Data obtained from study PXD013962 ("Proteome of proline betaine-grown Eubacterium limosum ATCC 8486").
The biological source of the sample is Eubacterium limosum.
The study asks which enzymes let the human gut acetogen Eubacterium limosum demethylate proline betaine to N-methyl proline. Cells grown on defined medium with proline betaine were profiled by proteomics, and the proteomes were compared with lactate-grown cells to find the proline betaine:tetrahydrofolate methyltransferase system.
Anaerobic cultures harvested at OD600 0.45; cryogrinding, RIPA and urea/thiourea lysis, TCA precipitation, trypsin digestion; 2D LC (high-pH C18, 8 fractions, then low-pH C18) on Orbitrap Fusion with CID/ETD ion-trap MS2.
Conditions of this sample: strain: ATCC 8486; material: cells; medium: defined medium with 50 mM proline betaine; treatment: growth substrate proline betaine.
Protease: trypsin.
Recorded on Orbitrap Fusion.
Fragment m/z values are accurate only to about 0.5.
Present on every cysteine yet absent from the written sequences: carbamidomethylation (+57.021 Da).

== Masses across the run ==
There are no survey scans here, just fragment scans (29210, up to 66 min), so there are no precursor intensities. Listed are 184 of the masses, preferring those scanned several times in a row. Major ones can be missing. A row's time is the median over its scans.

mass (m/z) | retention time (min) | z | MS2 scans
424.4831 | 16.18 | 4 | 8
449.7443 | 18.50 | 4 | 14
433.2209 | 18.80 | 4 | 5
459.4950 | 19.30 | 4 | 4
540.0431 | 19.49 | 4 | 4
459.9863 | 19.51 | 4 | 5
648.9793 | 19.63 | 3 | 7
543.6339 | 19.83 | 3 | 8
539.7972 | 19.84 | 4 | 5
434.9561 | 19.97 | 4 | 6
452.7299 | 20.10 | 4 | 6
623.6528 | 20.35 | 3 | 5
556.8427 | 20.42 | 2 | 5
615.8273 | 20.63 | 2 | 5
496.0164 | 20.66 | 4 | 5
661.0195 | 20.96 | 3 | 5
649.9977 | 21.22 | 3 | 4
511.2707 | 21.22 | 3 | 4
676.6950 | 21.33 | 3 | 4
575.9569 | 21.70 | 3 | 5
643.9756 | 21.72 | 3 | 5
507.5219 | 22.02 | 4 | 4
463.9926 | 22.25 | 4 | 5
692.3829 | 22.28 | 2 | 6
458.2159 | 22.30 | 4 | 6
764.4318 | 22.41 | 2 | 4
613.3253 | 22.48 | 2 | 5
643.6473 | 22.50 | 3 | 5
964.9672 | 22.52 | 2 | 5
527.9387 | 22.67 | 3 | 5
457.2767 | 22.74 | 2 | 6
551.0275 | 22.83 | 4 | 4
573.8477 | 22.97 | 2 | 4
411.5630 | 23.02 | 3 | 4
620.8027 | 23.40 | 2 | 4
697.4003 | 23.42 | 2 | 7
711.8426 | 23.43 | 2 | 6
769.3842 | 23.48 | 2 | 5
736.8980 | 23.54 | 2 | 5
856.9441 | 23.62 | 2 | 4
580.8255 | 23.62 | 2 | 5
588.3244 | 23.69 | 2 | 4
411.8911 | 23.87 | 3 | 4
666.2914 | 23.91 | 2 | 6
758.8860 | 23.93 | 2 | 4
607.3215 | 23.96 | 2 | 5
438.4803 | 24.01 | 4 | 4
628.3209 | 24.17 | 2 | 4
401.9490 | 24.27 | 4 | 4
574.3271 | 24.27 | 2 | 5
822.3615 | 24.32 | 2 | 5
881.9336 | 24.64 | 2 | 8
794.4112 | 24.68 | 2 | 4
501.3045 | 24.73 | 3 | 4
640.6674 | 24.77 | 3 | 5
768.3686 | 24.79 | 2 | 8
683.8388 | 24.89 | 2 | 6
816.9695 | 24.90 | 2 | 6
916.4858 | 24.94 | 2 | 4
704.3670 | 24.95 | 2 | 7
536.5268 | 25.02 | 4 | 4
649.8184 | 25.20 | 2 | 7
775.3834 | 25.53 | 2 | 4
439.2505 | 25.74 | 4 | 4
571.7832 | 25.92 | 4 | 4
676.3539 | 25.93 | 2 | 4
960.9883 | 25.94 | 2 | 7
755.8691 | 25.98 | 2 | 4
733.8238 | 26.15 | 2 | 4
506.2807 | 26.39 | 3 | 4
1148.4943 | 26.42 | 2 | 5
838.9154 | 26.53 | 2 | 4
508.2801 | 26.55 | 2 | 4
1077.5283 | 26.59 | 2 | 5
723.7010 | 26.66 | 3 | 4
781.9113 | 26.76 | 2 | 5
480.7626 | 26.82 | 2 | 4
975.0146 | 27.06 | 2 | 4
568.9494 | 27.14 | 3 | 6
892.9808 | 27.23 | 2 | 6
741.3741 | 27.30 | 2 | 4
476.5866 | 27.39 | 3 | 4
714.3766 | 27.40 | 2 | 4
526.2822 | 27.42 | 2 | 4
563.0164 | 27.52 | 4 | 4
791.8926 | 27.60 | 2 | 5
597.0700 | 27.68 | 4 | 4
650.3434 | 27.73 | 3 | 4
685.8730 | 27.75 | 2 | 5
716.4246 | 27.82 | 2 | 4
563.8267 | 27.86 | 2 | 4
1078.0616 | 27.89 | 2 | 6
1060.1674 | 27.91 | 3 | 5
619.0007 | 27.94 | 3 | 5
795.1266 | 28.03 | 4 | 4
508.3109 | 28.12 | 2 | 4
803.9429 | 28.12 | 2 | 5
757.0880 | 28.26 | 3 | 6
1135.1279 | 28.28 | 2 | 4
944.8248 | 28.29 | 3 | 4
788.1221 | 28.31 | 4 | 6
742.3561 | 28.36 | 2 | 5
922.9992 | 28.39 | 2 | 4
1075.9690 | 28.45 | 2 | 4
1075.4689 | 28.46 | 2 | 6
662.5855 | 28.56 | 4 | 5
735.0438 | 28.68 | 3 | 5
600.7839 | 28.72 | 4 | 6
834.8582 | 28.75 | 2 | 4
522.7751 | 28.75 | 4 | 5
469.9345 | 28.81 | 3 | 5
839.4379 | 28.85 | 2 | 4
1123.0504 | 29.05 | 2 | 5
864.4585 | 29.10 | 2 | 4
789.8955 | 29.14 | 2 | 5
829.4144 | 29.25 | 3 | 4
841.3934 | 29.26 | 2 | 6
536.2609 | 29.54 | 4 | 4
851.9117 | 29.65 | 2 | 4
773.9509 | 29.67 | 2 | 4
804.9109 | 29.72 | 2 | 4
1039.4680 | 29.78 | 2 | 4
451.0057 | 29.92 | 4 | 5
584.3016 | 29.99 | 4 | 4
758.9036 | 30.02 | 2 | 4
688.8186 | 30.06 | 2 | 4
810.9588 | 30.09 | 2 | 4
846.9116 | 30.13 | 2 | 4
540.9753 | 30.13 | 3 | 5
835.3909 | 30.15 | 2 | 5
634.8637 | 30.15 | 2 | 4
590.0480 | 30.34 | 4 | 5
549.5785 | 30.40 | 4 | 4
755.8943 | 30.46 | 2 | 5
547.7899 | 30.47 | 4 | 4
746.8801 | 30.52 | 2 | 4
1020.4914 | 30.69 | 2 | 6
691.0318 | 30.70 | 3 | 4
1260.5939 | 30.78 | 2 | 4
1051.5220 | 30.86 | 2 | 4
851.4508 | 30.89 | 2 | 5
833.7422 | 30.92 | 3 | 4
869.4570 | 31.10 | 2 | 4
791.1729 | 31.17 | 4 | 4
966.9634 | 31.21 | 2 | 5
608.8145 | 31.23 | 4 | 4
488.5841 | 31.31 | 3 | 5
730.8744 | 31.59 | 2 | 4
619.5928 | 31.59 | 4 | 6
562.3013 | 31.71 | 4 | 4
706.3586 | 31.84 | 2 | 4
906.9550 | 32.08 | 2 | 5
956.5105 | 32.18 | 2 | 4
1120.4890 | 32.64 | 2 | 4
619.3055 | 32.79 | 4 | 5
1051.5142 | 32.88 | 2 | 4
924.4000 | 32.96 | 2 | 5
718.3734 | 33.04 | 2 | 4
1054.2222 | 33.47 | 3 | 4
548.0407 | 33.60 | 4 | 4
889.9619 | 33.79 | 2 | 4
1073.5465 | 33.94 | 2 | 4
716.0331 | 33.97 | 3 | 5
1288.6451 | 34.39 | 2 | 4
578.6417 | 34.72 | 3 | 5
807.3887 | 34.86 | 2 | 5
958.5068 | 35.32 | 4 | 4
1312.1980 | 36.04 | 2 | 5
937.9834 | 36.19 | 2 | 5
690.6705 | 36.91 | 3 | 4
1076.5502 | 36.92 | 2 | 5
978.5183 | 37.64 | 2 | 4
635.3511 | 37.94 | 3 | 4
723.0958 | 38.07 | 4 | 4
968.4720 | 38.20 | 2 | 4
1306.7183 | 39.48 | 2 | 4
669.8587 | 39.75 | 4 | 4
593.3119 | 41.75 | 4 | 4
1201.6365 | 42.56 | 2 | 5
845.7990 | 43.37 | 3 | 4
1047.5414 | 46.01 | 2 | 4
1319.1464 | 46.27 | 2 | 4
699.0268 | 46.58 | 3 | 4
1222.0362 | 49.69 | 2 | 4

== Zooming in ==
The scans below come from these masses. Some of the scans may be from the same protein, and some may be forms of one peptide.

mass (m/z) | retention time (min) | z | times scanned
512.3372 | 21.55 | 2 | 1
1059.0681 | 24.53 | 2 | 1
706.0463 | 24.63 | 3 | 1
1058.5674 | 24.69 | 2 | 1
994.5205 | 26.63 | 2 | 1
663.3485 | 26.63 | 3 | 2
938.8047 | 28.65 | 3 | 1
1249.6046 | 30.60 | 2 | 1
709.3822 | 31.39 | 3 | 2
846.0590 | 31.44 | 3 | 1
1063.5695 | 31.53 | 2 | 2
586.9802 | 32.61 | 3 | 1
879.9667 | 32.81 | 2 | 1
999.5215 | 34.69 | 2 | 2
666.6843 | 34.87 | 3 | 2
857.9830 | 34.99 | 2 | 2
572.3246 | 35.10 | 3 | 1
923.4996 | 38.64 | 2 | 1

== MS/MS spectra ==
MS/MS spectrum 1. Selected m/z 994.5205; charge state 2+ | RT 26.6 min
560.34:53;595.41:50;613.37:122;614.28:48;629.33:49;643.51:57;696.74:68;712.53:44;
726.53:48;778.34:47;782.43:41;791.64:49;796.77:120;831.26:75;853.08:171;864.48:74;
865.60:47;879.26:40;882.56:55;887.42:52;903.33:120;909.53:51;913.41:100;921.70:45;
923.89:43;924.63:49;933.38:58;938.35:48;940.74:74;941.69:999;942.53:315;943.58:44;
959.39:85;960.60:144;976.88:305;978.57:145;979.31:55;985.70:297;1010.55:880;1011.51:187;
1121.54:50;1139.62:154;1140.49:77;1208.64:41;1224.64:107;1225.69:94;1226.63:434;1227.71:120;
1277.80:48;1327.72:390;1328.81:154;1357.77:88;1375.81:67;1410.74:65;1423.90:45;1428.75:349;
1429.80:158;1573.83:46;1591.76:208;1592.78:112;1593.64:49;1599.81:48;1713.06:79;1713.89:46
Explained peaks:
mz,ion
560.34,b5
595.41,y5-H2O
613.37,y5
614.28,y5 13C
643.51,b6-H2O
712.53,y6
782.43,y7-NH3
796.77,y14(2+)
853.08,y15(2+)
909.53,y16(2+)
913.41,y8
960.60,b9-H2O
978.57,b9
985.70,prec-H2O(2+)
1010.55,y9
1011.51,y9 13C
1121.54,y10-H2O
1139.62,y10
1140.49,y10 13C
1208.64,y11-H2O
1226.63,y11
1227.71,y11 13C
1327.72,y12
1328.81,y12 13C
1357.77,b13-H2O
1375.81,b13
1410.74,y13-H2O
1428.75,y13
1429.80,y13 13C
1573.83,y14-H2O
1591.76,y14
1592.78,y14 13C
1599.81,b15
1713.06,b16
1713.89,b16 13C
Shortlist:
1. IGILYTTSEPNSVSHLEK (0.99)
Source protein: ABC transporter substrate-binding protein (PTZ04_09450, A0ABT5URK3)

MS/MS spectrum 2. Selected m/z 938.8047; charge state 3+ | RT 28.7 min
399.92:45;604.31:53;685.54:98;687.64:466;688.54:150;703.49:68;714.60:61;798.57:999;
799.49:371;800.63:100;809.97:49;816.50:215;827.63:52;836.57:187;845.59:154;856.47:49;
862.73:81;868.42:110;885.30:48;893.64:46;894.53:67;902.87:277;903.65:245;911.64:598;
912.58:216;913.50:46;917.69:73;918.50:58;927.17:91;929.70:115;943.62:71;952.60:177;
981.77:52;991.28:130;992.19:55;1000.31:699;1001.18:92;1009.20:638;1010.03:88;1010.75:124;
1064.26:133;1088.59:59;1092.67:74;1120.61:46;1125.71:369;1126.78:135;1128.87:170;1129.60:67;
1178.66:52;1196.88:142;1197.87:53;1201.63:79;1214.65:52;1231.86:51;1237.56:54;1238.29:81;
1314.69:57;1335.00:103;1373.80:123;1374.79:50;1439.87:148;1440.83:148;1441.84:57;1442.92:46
Explained peaks:
mz,ion
798.57,y7
799.49,y7 13C
809.97,b15(2+)
816.50,b7
836.57,b16-H2O(2+)
845.59,b16(2+)
868.42,y24(3+)
893.64,y8-H2O
902.87,b17(2+)
911.64,y8
912.58,y8 13C
952.60,b9-H2O or b18(2+)
991.28,y19-H2O(2+)
1000.31,y19(2+)
1009.20,b19(2+)
1010.75,y9
1064.26,y20(2+)
1125.71,y10
1126.78,y10 13C
1128.87,y21(2+)
1178.66,b22(2+)
1196.88,y11
1197.87,y11 13C
1335.00,b25(2+)
Shortlist:
1. IVQSMEKPGDNCTGTADVLPLEAQIK (0.90)
Source protein: ABC transporter substrate-binding protein (PTZ04_09450, A0ABT5URK3)

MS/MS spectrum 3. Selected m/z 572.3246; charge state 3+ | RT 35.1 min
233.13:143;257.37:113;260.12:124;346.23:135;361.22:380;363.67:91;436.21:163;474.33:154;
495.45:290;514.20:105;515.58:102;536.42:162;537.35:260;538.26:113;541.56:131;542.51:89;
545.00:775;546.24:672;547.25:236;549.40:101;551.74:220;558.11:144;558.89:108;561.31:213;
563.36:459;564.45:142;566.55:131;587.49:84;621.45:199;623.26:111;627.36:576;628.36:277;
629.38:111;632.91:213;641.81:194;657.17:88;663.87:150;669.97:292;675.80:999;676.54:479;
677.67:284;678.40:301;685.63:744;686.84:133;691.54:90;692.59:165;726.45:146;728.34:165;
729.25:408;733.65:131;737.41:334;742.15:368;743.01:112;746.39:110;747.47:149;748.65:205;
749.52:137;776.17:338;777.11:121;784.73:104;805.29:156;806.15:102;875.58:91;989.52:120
Explained peaks:
mz,ion
233.13,b2
260.12,y2
346.23,b3
361.22,y3
363.67,b7(2+)
474.33,y4
495.45,y8(2+)
514.20,b5
545.00,y9(2+)
566.55,prec-H2O(3+)
587.49,y5
621.45,b11(2+)
627.36,b6
628.36,b6 13C
685.63,y12(2+)
726.45,b7
728.34,b13(2+)
742.15,y13(2+)
747.47,y6
776.17,b14-H2O(2+)
875.58,y7
989.52,y8
Shortlist:
1. TMIPAIVNQCIITLK (0.99)
Source protein: Amino acid ABC transporter permease (B2M23_07335, A0A0U3FVD5)

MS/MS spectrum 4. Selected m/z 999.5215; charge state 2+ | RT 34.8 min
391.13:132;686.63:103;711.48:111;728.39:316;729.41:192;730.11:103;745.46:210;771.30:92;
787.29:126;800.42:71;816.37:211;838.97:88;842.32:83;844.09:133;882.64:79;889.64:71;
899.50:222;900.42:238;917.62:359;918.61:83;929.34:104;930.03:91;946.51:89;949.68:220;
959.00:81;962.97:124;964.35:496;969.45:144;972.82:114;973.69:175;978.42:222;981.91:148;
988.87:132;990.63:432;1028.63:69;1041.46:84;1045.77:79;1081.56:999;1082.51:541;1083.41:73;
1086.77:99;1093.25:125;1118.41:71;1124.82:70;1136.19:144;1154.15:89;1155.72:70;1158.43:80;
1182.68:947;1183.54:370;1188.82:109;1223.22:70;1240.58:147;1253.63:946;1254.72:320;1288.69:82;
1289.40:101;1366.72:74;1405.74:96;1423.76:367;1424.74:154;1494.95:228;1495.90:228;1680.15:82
Explained peaks:
mz,ion
391.13,b3
711.48,y7
728.39,b7-NH3
729.41,b7-NH3 13C
745.46,b7
816.37,b8
842.32,y8
889.64,a9
899.50,b9-H2O
900.42,b9-NH3
917.62,b9
918.61,b9 13C
990.63,prec-H2O(2+)
1081.56,y11
1082.51,y11 13C
1182.68,y12
1183.54,y12 13C
1253.63,y13
1254.72,y13 13C
1366.72,y14
1405.74,y15-H2O
1423.76,y15
1424.74,y15 13C
Shortlist:
1. YNLIAGIATPAAMSAYAATK (0.99)
Source protein: ABC transporter substrate-binding protein (PTZ04_09450, A0ABT5URK3)

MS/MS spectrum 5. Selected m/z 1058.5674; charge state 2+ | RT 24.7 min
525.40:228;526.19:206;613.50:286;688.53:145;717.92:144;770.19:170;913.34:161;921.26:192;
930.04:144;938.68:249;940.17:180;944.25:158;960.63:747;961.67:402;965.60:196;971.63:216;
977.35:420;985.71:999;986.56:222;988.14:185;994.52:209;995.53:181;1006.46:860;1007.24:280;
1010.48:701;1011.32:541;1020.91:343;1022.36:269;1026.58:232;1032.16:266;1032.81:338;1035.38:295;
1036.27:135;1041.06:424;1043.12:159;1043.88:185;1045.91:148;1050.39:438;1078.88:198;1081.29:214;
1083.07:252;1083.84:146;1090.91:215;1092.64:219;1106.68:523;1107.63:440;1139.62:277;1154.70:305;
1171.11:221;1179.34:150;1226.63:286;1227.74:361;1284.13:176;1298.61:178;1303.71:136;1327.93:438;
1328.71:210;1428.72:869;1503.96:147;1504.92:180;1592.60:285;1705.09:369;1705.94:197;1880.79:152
Compared with scan 1, the neutral mass is about 128.09 Da heavier. Recurring here: that scan's y5, y8, y9, y10, y11, y12 and y13. Moved by the same mass: scan 1's b5 to 688.53 (b6 here), b9 to 1106.68 (b10 here), b13 to 1503.96 (b14 here).
Explained peaks:
mz,ion
525.40,b5
613.50,y5
688.53,b6
913.34,y8
921.26,b17(2+)
960.63,b9-NH3
961.67,b9-NH3 13C
985.71,b18(2+) or y18-H2O(2+)
994.52,y18(2+)
1010.48,y9
1011.32,y9 13C
1106.68,b10
1107.63,b10 13C
1139.62,y10
1226.63,y11
1327.93,y12
1428.72,y13
1503.96,b14
1705.09,y15
1705.94,y15 13C
Shortlist:
1. KIGILYTTSEPNSVSHLEK (0.99)
Source protein: ABC transporter substrate-binding protein (PTZ04_09450, A0ABT5URK3)

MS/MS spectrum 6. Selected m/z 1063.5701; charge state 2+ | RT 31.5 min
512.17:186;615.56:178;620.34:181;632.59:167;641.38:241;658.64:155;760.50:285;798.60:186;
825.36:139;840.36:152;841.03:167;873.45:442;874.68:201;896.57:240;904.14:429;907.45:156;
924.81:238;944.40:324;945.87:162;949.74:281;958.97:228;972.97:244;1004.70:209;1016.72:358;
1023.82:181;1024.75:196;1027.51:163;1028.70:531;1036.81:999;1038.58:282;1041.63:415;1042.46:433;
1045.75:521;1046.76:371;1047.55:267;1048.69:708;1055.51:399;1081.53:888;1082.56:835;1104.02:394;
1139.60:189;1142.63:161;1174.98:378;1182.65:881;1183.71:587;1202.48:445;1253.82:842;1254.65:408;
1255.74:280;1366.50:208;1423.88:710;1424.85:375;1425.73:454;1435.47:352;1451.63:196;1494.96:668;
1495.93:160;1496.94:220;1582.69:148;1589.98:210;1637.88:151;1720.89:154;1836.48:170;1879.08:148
Relative to scan 4, this peptide measures about 128.10 Da heavier. Shared peaks include scan 4's y11, y12, y13 and y15. Moved by the same mass: scan 4's b7 to 873.45 (b8 here), b9 to 1045.75 (b10 here), y14 to 1494.96 (y16 here).
Explained peaks:
mz,ion
615.56,b5-NH3
632.59,b5
760.50,b7
873.45,b8
896.57,y9-NH3
1045.75,b10
1046.76,b10 13C
1055.51,prec-NH3(2+)
1081.53,y11
1142.63,b11
1182.65,y12
1183.71,y12 13C
1253.82,y13
1254.65,y13 13C
1423.88,y15
1424.85,y15 13C
1494.96,y16
1495.93,y16 13C
1589.98,y17-H2O
1720.89,y18
1879.08,b19
Shortlist:
1. KYNLIAGIATPAAMSAYAATK (0.99)
Source protein: ABC transporter substrate-binding protein (PTZ04_09450, A0ABT5URK3)

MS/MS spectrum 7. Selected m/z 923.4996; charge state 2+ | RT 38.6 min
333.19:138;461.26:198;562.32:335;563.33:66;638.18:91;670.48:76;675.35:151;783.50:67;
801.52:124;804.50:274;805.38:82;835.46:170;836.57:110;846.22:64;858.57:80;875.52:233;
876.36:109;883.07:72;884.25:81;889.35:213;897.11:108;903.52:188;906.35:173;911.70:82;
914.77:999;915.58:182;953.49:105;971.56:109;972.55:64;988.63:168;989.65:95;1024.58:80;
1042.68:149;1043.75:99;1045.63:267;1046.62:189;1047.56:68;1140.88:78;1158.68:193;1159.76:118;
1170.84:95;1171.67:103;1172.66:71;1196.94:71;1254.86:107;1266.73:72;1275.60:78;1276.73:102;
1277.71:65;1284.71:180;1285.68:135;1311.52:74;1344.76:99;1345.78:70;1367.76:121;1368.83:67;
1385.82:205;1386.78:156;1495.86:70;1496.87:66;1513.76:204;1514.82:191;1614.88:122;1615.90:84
Explained peaks:
mz,ion
333.19,y3
461.26,y4
562.32,y5
563.33,y5 13C
670.48,b7-H2O
675.35,y6
783.50,b8-H2O
801.52,b8
804.50,y7
805.38,y7 13C
858.57,b9
875.52,y8
876.36,y8 13C
914.77,prec-H2O(2+)
953.49,b10-H2O
971.56,b10
972.55,b10 13C
988.63,y9
989.65,y9 13C
1024.58,b11-H2O
1042.68,b11
1043.75,b11 13C
1045.63,y10
1046.62,y10 13C
1158.68,y11
1159.76,y11 13C
1171.67,b12
1172.66,b12 13C
1266.73,b13-H2O
1284.71,b13
1285.68,b13 13C
1344.76,y13
1345.78,y13 13C
1367.76,b14-H2O
1368.83,b14-H2O 13C
1385.82,b14
1386.78,b14 13C
1495.86,b15-H2O
1513.76,b15
1514.82,b15 13C
1614.88,b16
1615.90,b16 13C
Shortlist:
1. DSSLVSVIGLAELTQTGR (0.99)
Source protein: Amino acid ABC transporter permease (B2M23_07335, A0A0U3FVD5)

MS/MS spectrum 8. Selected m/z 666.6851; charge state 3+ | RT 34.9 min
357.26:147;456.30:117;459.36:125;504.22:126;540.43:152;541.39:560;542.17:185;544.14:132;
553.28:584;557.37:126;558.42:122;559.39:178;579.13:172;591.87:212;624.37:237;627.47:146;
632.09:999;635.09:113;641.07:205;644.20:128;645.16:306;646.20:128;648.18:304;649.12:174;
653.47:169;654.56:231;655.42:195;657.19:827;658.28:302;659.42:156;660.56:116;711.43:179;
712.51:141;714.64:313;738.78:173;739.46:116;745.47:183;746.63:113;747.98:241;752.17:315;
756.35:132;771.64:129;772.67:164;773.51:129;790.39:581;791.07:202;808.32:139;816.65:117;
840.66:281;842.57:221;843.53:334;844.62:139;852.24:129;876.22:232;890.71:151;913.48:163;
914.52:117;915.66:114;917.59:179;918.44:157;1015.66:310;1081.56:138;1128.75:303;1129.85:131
The same neutral mass as scan 4, at another charge and at about the same time. Recurring here: scan 4's b7, y7, y8 and y11.
Explained peaks:
mz,ion
504.22,b4
541.39,y11(2+)
553.28,y5
557.37,b5-H2O
579.13,b12(2+)
591.87,y12(2+)
624.37,y6
627.47,y13(2+)
711.43,y7
714.64,b15-H2O(2+)
745.47,b7
746.63,b7 13C
747.98,y16(2+)
840.66,b17(2+)
842.57,y8
876.22,b18(2+)
913.48,y9
914.52,y9 13C
917.59,b9 or b19-H2O(2+)
1081.56,y11
Shortlist:
1. YNLIAGIATPAAMSAYAATK (0.99)
Source protein: ABC transporter substrate-binding protein (PTZ04_09450, A0ABT5URK3)

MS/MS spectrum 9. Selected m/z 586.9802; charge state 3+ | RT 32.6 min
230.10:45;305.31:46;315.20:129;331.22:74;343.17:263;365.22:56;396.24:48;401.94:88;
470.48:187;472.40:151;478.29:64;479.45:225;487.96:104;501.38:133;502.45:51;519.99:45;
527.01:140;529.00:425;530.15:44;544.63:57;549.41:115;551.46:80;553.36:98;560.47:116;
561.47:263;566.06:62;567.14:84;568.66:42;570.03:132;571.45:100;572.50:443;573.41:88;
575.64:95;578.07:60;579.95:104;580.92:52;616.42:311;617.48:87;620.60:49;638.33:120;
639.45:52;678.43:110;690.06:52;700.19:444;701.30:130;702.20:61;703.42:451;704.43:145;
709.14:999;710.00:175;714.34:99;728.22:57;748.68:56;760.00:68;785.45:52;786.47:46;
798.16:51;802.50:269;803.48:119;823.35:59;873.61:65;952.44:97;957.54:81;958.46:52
Explained peaks:
mz,ion
230.10,b3
305.31,y3
315.20,a4
343.17,b4
401.94,y8(2+)
470.48,b10-H2O(2+)
487.96,y10(2+)
501.38,y5
502.45,y5 13C
529.00,b11(2+)
561.47,y11(2+)
572.50,b12(2+)
616.42,y6
617.48,y6 13C
638.33,b7
639.45,b7 13C
678.43,b14(2+)
700.19,y14-H2O(2+)
703.42,y7
704.43,y7 13C
709.14,y14(2+)
802.50,y8
803.48,y8 13C
873.61,y9
957.54,b10
958.46,b10 13C
Shortlist:
1. GGDIPVVFTAVSDPVSAK (0.99)
Source protein: ABC transporter substrate-binding protein (PTZ04_09450, A0ABT5URK3)

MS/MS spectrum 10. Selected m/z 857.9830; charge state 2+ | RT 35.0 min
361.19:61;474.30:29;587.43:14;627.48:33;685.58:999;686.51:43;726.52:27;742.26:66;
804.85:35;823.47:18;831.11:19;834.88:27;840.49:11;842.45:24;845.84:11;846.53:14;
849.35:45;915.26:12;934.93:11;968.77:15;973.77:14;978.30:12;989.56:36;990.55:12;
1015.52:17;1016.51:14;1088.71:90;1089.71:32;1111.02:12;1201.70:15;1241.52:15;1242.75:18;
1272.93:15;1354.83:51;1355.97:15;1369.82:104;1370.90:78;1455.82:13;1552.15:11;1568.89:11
Same neutral mass as scan 3, at another charge and at about the same time. Shared peaks include scan 3's b6, b7, y3, y4, y5, y8, y12(2+) and y13(2+).
Explained peaks:
mz,ion
361.19,y3
474.30,y4
587.43,y5
627.48,b6
685.58,y12(2+)
726.52,b7
742.26,y13(2+)
840.49,b8
989.56,y8
990.55,y8 13C
1088.71,y9
1089.71,y9 13C
1354.83,b12
1355.97,b12 13C
1369.82,y12
1370.90,y12 13C
1455.82,b13
1568.89,b14
Shortlist:
1. TMIPAIVNQCIITLK (0.99)
Source protein: Amino acid ABC transporter permease (B2M23_07335, A0A0U3FVD5)

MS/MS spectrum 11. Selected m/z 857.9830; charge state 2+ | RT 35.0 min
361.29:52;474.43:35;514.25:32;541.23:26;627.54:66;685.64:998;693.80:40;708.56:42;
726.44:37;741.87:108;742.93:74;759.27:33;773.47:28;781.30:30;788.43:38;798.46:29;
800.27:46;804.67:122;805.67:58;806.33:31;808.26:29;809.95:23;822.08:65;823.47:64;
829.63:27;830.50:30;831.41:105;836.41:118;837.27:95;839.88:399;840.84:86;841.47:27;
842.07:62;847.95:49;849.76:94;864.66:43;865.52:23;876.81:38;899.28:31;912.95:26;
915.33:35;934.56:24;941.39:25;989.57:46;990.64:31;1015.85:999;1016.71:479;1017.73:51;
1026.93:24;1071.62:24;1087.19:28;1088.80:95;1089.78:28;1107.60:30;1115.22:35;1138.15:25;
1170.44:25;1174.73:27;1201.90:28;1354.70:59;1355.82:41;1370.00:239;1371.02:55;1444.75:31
Same precursor as scan 10 and at about the same time. The peaks in common include that scan's b7, y3, y4, y8, y9, y12, y12(2+) and y13(2+).
Explained peaks:
mz,ion
361.29,y3
474.43,y4
627.54,b6
685.64,y12(2+)
708.56,b7-H2O
726.44,b7
741.87,y13(2+)
989.57,y8
990.64,y8 13C
1088.80,y9
1089.78,y9 13C
1201.90,y10
1370.00,y12
1371.02,y12 13C
Shortlist:
1. TMIPAIVNQCIITLK (0.99)
Source protein: Amino acid ABC transporter permease (B2M23_07335, A0A0U3FVD5)

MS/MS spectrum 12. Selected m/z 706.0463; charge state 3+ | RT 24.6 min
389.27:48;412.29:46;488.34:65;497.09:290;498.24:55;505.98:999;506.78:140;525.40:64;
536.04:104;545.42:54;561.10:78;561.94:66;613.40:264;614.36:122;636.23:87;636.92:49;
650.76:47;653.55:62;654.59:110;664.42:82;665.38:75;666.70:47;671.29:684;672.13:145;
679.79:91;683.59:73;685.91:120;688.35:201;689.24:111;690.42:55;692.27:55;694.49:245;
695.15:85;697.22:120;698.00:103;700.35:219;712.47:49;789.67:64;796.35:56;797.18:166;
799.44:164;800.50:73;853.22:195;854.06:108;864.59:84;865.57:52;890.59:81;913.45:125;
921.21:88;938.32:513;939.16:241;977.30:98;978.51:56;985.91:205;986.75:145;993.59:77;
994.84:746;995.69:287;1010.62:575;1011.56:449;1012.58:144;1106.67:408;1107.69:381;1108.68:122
Same neutral mass as scan 5, in a different charge state and at about the same time. Recurring here: scan 5's b5, b6, b10, b17(2+), y5, y8, y9 and y18(2+).
Explained peaks:
mz,ion
389.27,y3
412.29,b4
505.98,y9(2+)
525.40,b5
613.40,y5
614.36,y5 13C
664.42,y12(2+)
688.35,b6
689.24,b6 13C
700.35,prec-H2O(3+)
712.47,y6
799.44,y7
800.50,y7 13C
853.22,y15(2+)
864.59,b16(2+)
890.59,b8
913.45,y8
921.21,b17(2+)
938.32,y17(2+)
994.84,y18(2+)
1010.62,y9
1011.56,y9 13C
1106.67,b10
Shortlist:
1. KIGILYTTSEPNSVSHLEK (0.99)
Source protein: ABC transporter substrate-binding protein (PTZ04_09450, A0ABT5URK3)

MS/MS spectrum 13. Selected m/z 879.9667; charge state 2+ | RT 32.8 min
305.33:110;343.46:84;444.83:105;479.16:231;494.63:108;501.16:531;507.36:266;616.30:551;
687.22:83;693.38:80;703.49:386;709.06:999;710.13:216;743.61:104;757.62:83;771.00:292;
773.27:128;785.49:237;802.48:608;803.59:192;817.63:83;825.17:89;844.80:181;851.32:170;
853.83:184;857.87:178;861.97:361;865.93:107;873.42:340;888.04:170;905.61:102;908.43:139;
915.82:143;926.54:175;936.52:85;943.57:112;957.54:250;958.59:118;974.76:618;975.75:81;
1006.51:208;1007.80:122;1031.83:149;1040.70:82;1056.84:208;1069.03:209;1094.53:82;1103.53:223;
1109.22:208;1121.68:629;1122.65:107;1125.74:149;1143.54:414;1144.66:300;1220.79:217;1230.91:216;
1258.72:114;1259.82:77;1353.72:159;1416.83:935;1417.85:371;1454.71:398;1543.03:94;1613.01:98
Same neutral mass as scan 9, at another charge and at about the same time. Shared peaks include that scan's b10, y3, y5, y6, y7, y8, y9 and y14(2+).
Explained peaks:
mz,ion
305.33,y3
501.16,y5
616.30,y6
703.49,y7
709.06,y14(2+)
785.49,b8
802.48,y8
803.59,y8 13C
873.42,y9
957.54,b10
958.59,b10 13C
974.76,y10
975.75,y10 13C
1103.53,y11-H2O
1121.68,y11
1122.65,y11 13C
1125.74,b12-H2O
1143.54,b12
1144.66,b12 13C
1220.79,y12
1258.72,b13
1259.82,b13 13C
1416.83,y14
1417.85,y14 13C
1454.71,b15
1613.01,b17
Shortlist:
1. GGDIPVVFTAVSDPVSAK (0.99)
Source protein: ABC transporter substrate-binding protein (PTZ04_09450, A0ABT5URK3)

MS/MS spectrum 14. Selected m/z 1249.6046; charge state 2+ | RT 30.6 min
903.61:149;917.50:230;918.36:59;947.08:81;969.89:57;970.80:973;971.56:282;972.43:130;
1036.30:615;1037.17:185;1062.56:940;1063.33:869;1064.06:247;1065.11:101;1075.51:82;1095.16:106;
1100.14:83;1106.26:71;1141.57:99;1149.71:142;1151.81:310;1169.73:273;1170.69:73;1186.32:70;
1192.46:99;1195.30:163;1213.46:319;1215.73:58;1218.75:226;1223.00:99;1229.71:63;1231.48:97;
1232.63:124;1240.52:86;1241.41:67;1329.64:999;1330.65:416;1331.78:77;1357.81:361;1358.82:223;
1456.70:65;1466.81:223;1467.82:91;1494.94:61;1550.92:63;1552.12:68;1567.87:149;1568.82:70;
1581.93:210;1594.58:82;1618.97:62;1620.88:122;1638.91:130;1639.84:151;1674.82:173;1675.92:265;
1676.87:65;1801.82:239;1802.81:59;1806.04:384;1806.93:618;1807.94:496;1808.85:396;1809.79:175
Explained peaks:
mz,ion
903.61,a9
917.50,y7
918.36,y7 13C
1100.14,y19(2+)
1149.71,y20(2+)
1169.73,b11
1170.69,b11 13C
1215.73,y10-NH3
1232.63,y10
1240.52,prec-H2O(2+)
1329.64,y11
1330.65,y11 13C
1466.81,y12 or b14
1567.87,y13
1568.82,y13 13C
1581.93,b15
1638.91,y14
1639.84,y14 13C
1801.82,y15
1802.81,y15 13C
Shortlist:
1. VTVGVIQYATHPSLDNCYEGFK (0.90)
Source protein: ABC transporter substrate-binding protein (PTZ04_09450, A0ABT5URK3)

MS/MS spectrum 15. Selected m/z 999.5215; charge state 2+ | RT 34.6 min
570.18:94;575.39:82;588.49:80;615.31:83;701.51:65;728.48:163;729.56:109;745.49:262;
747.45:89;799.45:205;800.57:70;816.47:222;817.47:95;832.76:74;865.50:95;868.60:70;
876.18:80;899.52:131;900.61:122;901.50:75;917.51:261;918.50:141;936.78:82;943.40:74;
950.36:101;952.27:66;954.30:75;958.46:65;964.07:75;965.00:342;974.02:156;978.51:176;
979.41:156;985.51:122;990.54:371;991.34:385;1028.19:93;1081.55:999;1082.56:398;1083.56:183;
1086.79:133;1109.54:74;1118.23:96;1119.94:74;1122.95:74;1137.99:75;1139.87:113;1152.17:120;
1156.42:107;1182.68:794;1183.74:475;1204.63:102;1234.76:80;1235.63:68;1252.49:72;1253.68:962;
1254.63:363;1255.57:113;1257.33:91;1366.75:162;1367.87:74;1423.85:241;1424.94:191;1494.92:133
Same precursor as scan 4 and at about the same time. The peaks in common include scan 4's b7, b8, b9, y11, y12, y13, y14 and y15.
Explained peaks:
mz,ion
575.39,b5
615.31,b6-NH3
728.48,b7-NH3
745.49,b7
799.45,b8-NH3
800.57,b8-NH3 13C
816.47,b8
817.47,b8 13C
899.52,b9-H2O
917.51,b9
918.50,b9 13C
990.54,prec-H2O(2+)
1081.55,y11
1082.56,y11 13C
1182.68,y12
1183.74,y12 13C
1253.68,y13
1254.63,y13 13C
1366.75,y14
1367.87,y14 13C
1423.85,y15
1424.94,y15 13C
1494.92,y16
Shortlist:
1. YNLIAGIATPAAMSAYAATK (0.90)
Source protein: ABC transporter substrate-binding protein (PTZ04_09450, A0ABT5URK3)

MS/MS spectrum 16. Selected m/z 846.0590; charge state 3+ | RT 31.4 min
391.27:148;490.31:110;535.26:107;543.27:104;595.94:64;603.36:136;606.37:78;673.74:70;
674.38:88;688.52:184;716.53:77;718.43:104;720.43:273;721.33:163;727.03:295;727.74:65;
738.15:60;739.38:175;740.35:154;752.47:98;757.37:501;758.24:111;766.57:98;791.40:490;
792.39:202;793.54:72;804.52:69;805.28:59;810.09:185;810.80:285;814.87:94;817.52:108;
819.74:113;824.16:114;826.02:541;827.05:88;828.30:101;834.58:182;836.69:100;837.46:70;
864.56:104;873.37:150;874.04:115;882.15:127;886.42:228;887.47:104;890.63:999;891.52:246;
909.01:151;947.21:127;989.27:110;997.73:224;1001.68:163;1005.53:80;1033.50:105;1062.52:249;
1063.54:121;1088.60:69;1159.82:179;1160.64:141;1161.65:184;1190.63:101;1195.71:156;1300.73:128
Explained peaks:
mz,ion
535.26,y5
543.27,b5
595.94,y12(2+)
606.37,y6
673.74,b12(2+)
688.52,y14(2+)
720.43,y7
721.33,y7 13C
738.15,b13(2+)
739.38,b7-H2O
752.47,y15(2+)
757.37,b7
758.24,b7 13C
766.57,b14(2+)
791.40,y8
792.39,y8 13C
814.87,b15-H2O(2+)
824.16,b15(2+)
826.02,y16(2+)
864.56,b16-H2O(2+)
873.37,b16(2+) or y9-NH3
886.42,b8
887.47,b8 13C
890.63,y17(2+)
909.01,b17(2+)
947.21,y18(2+)
997.73,y19(2+)
1001.68,b19(2+)
1005.53,y10
1033.50,b9
1062.52,y11
1063.54,y11 13C
1161.65,b10
1190.63,y12
Shortlist:
1. EGENLTIEFQNAQGDVANADMAAK (0.99)
Source protein: ABC transporter substrate-binding protein (PTZ04_09450, A0ABT5URK3)

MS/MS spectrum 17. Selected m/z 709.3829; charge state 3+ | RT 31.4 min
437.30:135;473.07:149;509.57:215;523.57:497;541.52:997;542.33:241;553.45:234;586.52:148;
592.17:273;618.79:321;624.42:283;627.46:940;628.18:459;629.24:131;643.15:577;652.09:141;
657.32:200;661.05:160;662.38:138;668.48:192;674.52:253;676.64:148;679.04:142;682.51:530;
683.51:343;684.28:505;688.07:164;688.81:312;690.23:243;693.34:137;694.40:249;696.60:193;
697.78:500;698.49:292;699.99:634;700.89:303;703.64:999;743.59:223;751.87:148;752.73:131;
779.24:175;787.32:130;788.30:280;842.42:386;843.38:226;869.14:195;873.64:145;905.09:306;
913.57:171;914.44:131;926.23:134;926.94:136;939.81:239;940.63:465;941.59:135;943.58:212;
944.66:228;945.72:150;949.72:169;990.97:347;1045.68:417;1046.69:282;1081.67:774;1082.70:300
The same neutral mass as scan 6, in a different charge state and at about the same time. Recurring here: scan 6's b8, b10 and y11.
Explained peaks:
mz,ion
437.30,b8(2+)
473.07,b9(2+)
523.57,b10(2+)
541.52,y11(2+)
553.45,y5
592.17,y12(2+)
624.42,y6
627.46,y13(2+)
643.15,b13(2+)
684.28,y14(2+)
694.40,y7-NH3
842.42,y8
843.38,y8 13C
869.14,b17(2+)
873.64,b8
913.57,y9
944.66,b9
945.72,b9 13C
990.97,b20(2+)
1045.68,b10
1046.69,b10 13C
1081.67,y11
1082.70,y11 13C
Shortlist:
1. KYNLIAGIATPAAMSAYAATK (0.99)
Source protein: ABC transporter substrate-binding protein (PTZ04_09450, A0ABT5URK3)

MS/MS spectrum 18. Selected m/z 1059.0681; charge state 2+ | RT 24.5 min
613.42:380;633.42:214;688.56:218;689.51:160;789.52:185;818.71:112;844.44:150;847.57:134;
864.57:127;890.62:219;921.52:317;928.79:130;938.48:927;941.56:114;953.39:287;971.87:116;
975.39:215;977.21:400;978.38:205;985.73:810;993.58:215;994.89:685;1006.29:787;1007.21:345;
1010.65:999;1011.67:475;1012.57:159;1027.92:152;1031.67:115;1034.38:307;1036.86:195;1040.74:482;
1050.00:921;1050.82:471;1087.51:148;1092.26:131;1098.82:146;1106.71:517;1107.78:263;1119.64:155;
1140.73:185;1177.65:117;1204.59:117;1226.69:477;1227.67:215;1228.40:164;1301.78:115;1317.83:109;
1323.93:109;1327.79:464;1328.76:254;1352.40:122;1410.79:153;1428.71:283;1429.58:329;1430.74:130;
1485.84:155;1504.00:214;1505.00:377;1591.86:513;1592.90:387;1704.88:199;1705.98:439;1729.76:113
Explained peaks:
mz,ion
613.42,y5
688.56,b6
789.52,b7
864.57,b16(2+)
890.62,b8
938.48,y17(2+)
985.73,b18(2+) or y18-H2O(2+)
993.58,y9-NH3
994.89,y18(2+)
1010.65,y9
1011.67,y9 13C
1050.00,prec-H2O(2+)
1106.71,b10
1107.78,b10 13C
1226.69,y11
1227.67,y11 13C
1317.83,b12
1327.79,y12
1328.76,y12 13C
1410.79,y13-H2O
1428.71,y13
1485.84,b14-H2O
1504.00,b14
1591.86,y14
1592.90,y14 13C
1704.88,y15
Shortlist:
1. KIGILYTTSEPNSVSHLEK via the M+1 peak (0.98)
Source protein: ABC transporter substrate-binding protein (PTZ04_09450, A0ABT5URK3)

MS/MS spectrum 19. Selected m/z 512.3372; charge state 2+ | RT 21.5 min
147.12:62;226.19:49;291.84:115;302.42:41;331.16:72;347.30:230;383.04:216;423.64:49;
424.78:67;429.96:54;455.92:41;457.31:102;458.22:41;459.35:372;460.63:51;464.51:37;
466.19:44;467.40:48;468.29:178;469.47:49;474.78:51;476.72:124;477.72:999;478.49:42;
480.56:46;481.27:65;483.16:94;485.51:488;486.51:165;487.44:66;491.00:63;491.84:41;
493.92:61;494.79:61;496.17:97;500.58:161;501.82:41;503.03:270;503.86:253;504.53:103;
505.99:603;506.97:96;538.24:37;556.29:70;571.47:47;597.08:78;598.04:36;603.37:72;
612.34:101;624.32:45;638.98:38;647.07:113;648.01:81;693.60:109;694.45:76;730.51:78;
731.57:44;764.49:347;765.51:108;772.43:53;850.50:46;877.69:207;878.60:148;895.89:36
Explained peaks:
mz,ion
147.12,y1
331.16,y3
347.30,b6(2+)
383.04,b7(2+)
459.35,y4
468.29,b4
469.47,b4 13C
556.29,y5
693.60,b6
764.49,b7
765.51,b7 13C
850.50,y8-NH3
877.69,b8
878.60,b8 13C
Shortlist:
1. RVVLPQAIK (0.99)
Source protein: Amino acid ABC transporter permease (B2M23_07335, A0A0U3FVD5)

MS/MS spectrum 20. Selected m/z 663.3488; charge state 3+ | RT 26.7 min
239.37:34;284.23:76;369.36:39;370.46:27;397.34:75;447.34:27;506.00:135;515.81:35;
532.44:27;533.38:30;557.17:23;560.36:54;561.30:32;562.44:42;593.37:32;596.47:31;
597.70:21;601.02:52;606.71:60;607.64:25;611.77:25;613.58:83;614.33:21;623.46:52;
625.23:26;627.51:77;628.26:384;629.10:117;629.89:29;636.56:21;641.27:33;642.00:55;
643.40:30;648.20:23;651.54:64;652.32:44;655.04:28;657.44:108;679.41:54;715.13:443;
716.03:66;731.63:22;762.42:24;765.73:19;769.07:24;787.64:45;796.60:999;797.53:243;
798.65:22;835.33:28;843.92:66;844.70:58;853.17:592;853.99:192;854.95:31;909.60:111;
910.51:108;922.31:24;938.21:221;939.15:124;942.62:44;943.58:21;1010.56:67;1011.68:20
Same neutral mass as scan 1, at another charge and at about the same time. The peaks in common include scan 1's b5, y9, y14(2+), y15(2+) and y16(2+).
Explained peaks:
mz,ion
284.23,b3
397.34,b4
506.00,y9(2+)
560.36,b5
613.58,y5 or y11(2+)
643.40,b6-H2O
657.44,prec-H2O(3+)
715.13,y13(2+)
762.42,b7
796.60,y14(2+)
853.17,y15(2+)
909.60,y16(2+)
938.21,y17(2+)
1010.56,y9
1011.68,y9 13C
Shortlist:
1. IGILYTTSEPNSVSHLEK (0.90)
Source protein: ABC transporter substrate-binding protein (PTZ04_09450, A0ABT5URK3)

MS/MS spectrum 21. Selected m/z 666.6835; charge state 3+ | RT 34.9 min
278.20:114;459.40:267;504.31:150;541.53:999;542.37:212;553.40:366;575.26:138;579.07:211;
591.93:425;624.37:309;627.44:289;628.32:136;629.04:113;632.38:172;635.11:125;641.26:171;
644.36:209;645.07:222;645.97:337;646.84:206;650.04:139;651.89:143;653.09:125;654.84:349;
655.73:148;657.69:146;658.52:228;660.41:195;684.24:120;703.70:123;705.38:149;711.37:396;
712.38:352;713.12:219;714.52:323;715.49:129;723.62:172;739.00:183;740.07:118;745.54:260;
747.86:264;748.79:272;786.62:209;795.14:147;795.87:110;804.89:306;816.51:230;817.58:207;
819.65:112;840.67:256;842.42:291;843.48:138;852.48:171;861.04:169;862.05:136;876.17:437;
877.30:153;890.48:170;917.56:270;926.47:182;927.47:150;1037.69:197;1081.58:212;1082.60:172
Same neutral mass as scan 4, in a different charge state and at about the same time. Shared peaks include that scan's b7, b8, b9, y7, y8 and y11.
Explained peaks:
mz,ion
278.20,b2
504.31,b4
541.53,y11(2+)
553.40,y5
579.07,b12(2+)
591.93,y12(2+)
624.37,y6
627.44,y13(2+)
632.38,b6
644.36,b13(2+)
684.24,y14(2+)
711.37,y7
714.52,b15-H2O(2+)
723.62,b15(2+)
745.54,b7
747.86,y16(2+)
804.89,b16(2+) or y17(2+)
816.51,b8
840.67,b17(2+)
842.42,y8
843.48,y8 13C
861.04,y18(2+)
876.17,b18(2+)
917.56,b9
926.47,b19(2+)
1081.58,y11
1082.60,y11 13C
Shortlist:
1. YNLIAGIATPAAMSAYAATK (0.99)
Source protein: ABC transporter substrate-binding protein (PTZ04_09450, A0ABT5URK3)

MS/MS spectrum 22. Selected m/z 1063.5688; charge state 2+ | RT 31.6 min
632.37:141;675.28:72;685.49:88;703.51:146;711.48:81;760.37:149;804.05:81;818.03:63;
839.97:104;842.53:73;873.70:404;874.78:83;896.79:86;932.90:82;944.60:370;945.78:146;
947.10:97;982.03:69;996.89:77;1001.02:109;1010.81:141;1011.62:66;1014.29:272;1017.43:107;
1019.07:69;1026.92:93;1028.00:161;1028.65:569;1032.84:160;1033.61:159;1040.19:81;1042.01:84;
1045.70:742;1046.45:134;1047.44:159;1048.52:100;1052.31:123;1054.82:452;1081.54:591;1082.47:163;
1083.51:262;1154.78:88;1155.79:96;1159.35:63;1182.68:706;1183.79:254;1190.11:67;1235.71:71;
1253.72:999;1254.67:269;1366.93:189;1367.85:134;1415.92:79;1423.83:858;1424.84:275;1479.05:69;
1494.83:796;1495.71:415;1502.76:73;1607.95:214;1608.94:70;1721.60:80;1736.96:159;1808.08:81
Same precursor as scan 6 and at about the same time. Shared peaks include that scan's b5, b8, b10, y11, y12, y13, y15 and y16.
Explained peaks:
mz,ion
632.37,b5
685.49,b6-H2O
703.51,b6
711.48,y7
842.53,y8
873.70,b8
874.78,b8 13C
944.60,b9
945.78,b9 13C
1028.65,b10-NH3
1045.70,b10
1054.82,prec-H2O(2+)
1081.54,y11
1082.47,y11 13C
1182.68,y12
1183.79,y12 13C
1235.71,y13-H2O
1253.72,y13
1254.67,y13 13C
1366.93,y14
1367.85,y14 13C
1415.92,b14
1423.83,y15
1424.84,y15 13C
1494.83,y16
1495.71,y16 13C
1502.76,b15
1607.95,y17
1608.94,y17 13C
1736.96,b17
1808.08,b18
Shortlist:
1. KYNLIAGIATPAAMSAYAATK (0.99)
Source protein: ABC transporter substrate-binding protein (PTZ04_09450, A0ABT5URK3)

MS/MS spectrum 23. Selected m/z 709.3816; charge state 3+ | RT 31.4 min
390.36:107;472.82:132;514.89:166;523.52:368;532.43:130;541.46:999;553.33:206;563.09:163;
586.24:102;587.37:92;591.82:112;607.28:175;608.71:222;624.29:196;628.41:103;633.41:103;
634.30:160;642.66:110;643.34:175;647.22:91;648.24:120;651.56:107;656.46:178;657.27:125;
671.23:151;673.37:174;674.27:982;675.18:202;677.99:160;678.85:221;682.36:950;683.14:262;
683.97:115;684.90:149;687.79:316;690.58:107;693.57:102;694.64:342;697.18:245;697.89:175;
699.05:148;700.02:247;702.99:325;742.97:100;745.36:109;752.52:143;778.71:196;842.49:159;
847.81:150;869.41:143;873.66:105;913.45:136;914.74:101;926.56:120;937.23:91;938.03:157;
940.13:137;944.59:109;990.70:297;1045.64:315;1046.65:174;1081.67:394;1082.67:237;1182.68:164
Same neutral mass as scan 22, in a different charge state and at about the same time. The peaks in common include scan 22's b8, b9, b10, y8, y11 and y12.
Explained peaks:
mz,ion
390.36,y4
472.82,b9(2+)
523.52,b10(2+)
541.46,y11(2+)
553.33,y5
591.82,y12(2+)
607.28,b12(2+) or y6-NH3
624.29,y6
842.49,y8
873.66,b8
913.45,y9
926.56,b9-H2O
940.13,b19(2+)
944.59,b9
990.70,b20(2+) or y20-H2O(2+)
1045.64,b10
1046.65,b10 13C
1081.67,y11
1082.67,y11 13C
1182.68,y12
Shortlist:
1. KYNLIAGIATPAAMSAYAATK (0.99)
Source protein: ABC transporter substrate-binding protein (PTZ04_09450, A0ABT5URK3)

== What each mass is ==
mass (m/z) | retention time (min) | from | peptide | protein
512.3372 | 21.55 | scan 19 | RVVLPQAIK | Amino acid ABC transporter permease (A0A0U3FVD5)
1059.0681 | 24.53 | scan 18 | KIGILYTTSEPNSVSHLEK via the M+1 peak | ABC transporter substrate-binding protein (A0ABT5URK3)
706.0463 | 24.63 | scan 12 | KIGILYTTSEPNSVSHLEK | ABC transporter substrate-binding protein (A0ABT5URK3)
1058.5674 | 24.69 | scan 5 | KIGILYTTSEPNSVSHLEK | ABC transporter substrate-binding protein (A0ABT5URK3)
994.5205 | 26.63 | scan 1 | IGILYTTSEPNSVSHLEK | ABC transporter substrate-binding protein (A0ABT5URK3)
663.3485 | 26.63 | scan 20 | IGILYTTSEPNSVSHLEK | ABC transporter substrate-binding protein (A0ABT5URK3)
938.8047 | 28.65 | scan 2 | IVQSMEKPGDNCTGTADVLPLEAQIK | ABC transporter substrate-binding protein (A0ABT5URK3)
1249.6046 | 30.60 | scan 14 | VTVGVIQYATHPSLDNCYEGFK | ABC transporter substrate-binding protein (A0ABT5URK3)
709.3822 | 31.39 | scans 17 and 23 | KYNLIAGIATPAAMSAYAATK | ABC transporter substrate-binding protein (A0ABT5URK3)
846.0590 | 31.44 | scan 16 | EGENLTIEFQNAQGDVANADMAAK | ABC transporter substrate-binding protein (A0ABT5URK3)
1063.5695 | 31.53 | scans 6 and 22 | KYNLIAGIATPAAMSAYAATK | ABC transporter substrate-binding protein (A0ABT5URK3)
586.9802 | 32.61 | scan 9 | GGDIPVVFTAVSDPVSAK | ABC transporter substrate-binding protein (A0ABT5URK3)
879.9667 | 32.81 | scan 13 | GGDIPVVFTAVSDPVSAK | ABC transporter substrate-binding protein (A0ABT5URK3)
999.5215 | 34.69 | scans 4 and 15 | YNLIAGIATPAAMSAYAATK | ABC transporter substrate-binding protein (A0ABT5URK3)
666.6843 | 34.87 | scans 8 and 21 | YNLIAGIATPAAMSAYAATK | ABC transporter substrate-binding protein (A0ABT5URK3)
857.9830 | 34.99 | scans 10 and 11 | TMIPAIVNQCIITLK | Amino acid ABC transporter permease (A0A0U3FVD5)
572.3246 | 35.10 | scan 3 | TMIPAIVNQCIITLK | Amino acid ABC transporter permease (A0A0U3FVD5)
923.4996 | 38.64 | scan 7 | DSSLVSVIGLAELTQTGR | Amino acid ABC transporter permease (A0A0U3FVD5)

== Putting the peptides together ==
- Scans 1, 2, 4, 5, 6, 8, 9, 12, 13, 14, 15, 16, 17, 18, 20, 21, 22 and 23: 8 peptides of ABC transporter substrate-binding protein (PTZ04_09450, A0ABT5URK3). These scans cover residues 38-59, 69-92, 98-162 and 173-191 of its 335 residues.
- Scans 3, 7, 10, 11 and 19: 3 peptides of Amino acid ABC transporter permease (B2M23_07335, A0A0U3FVD5). These scans cover residues 135-176 of its 221 residues.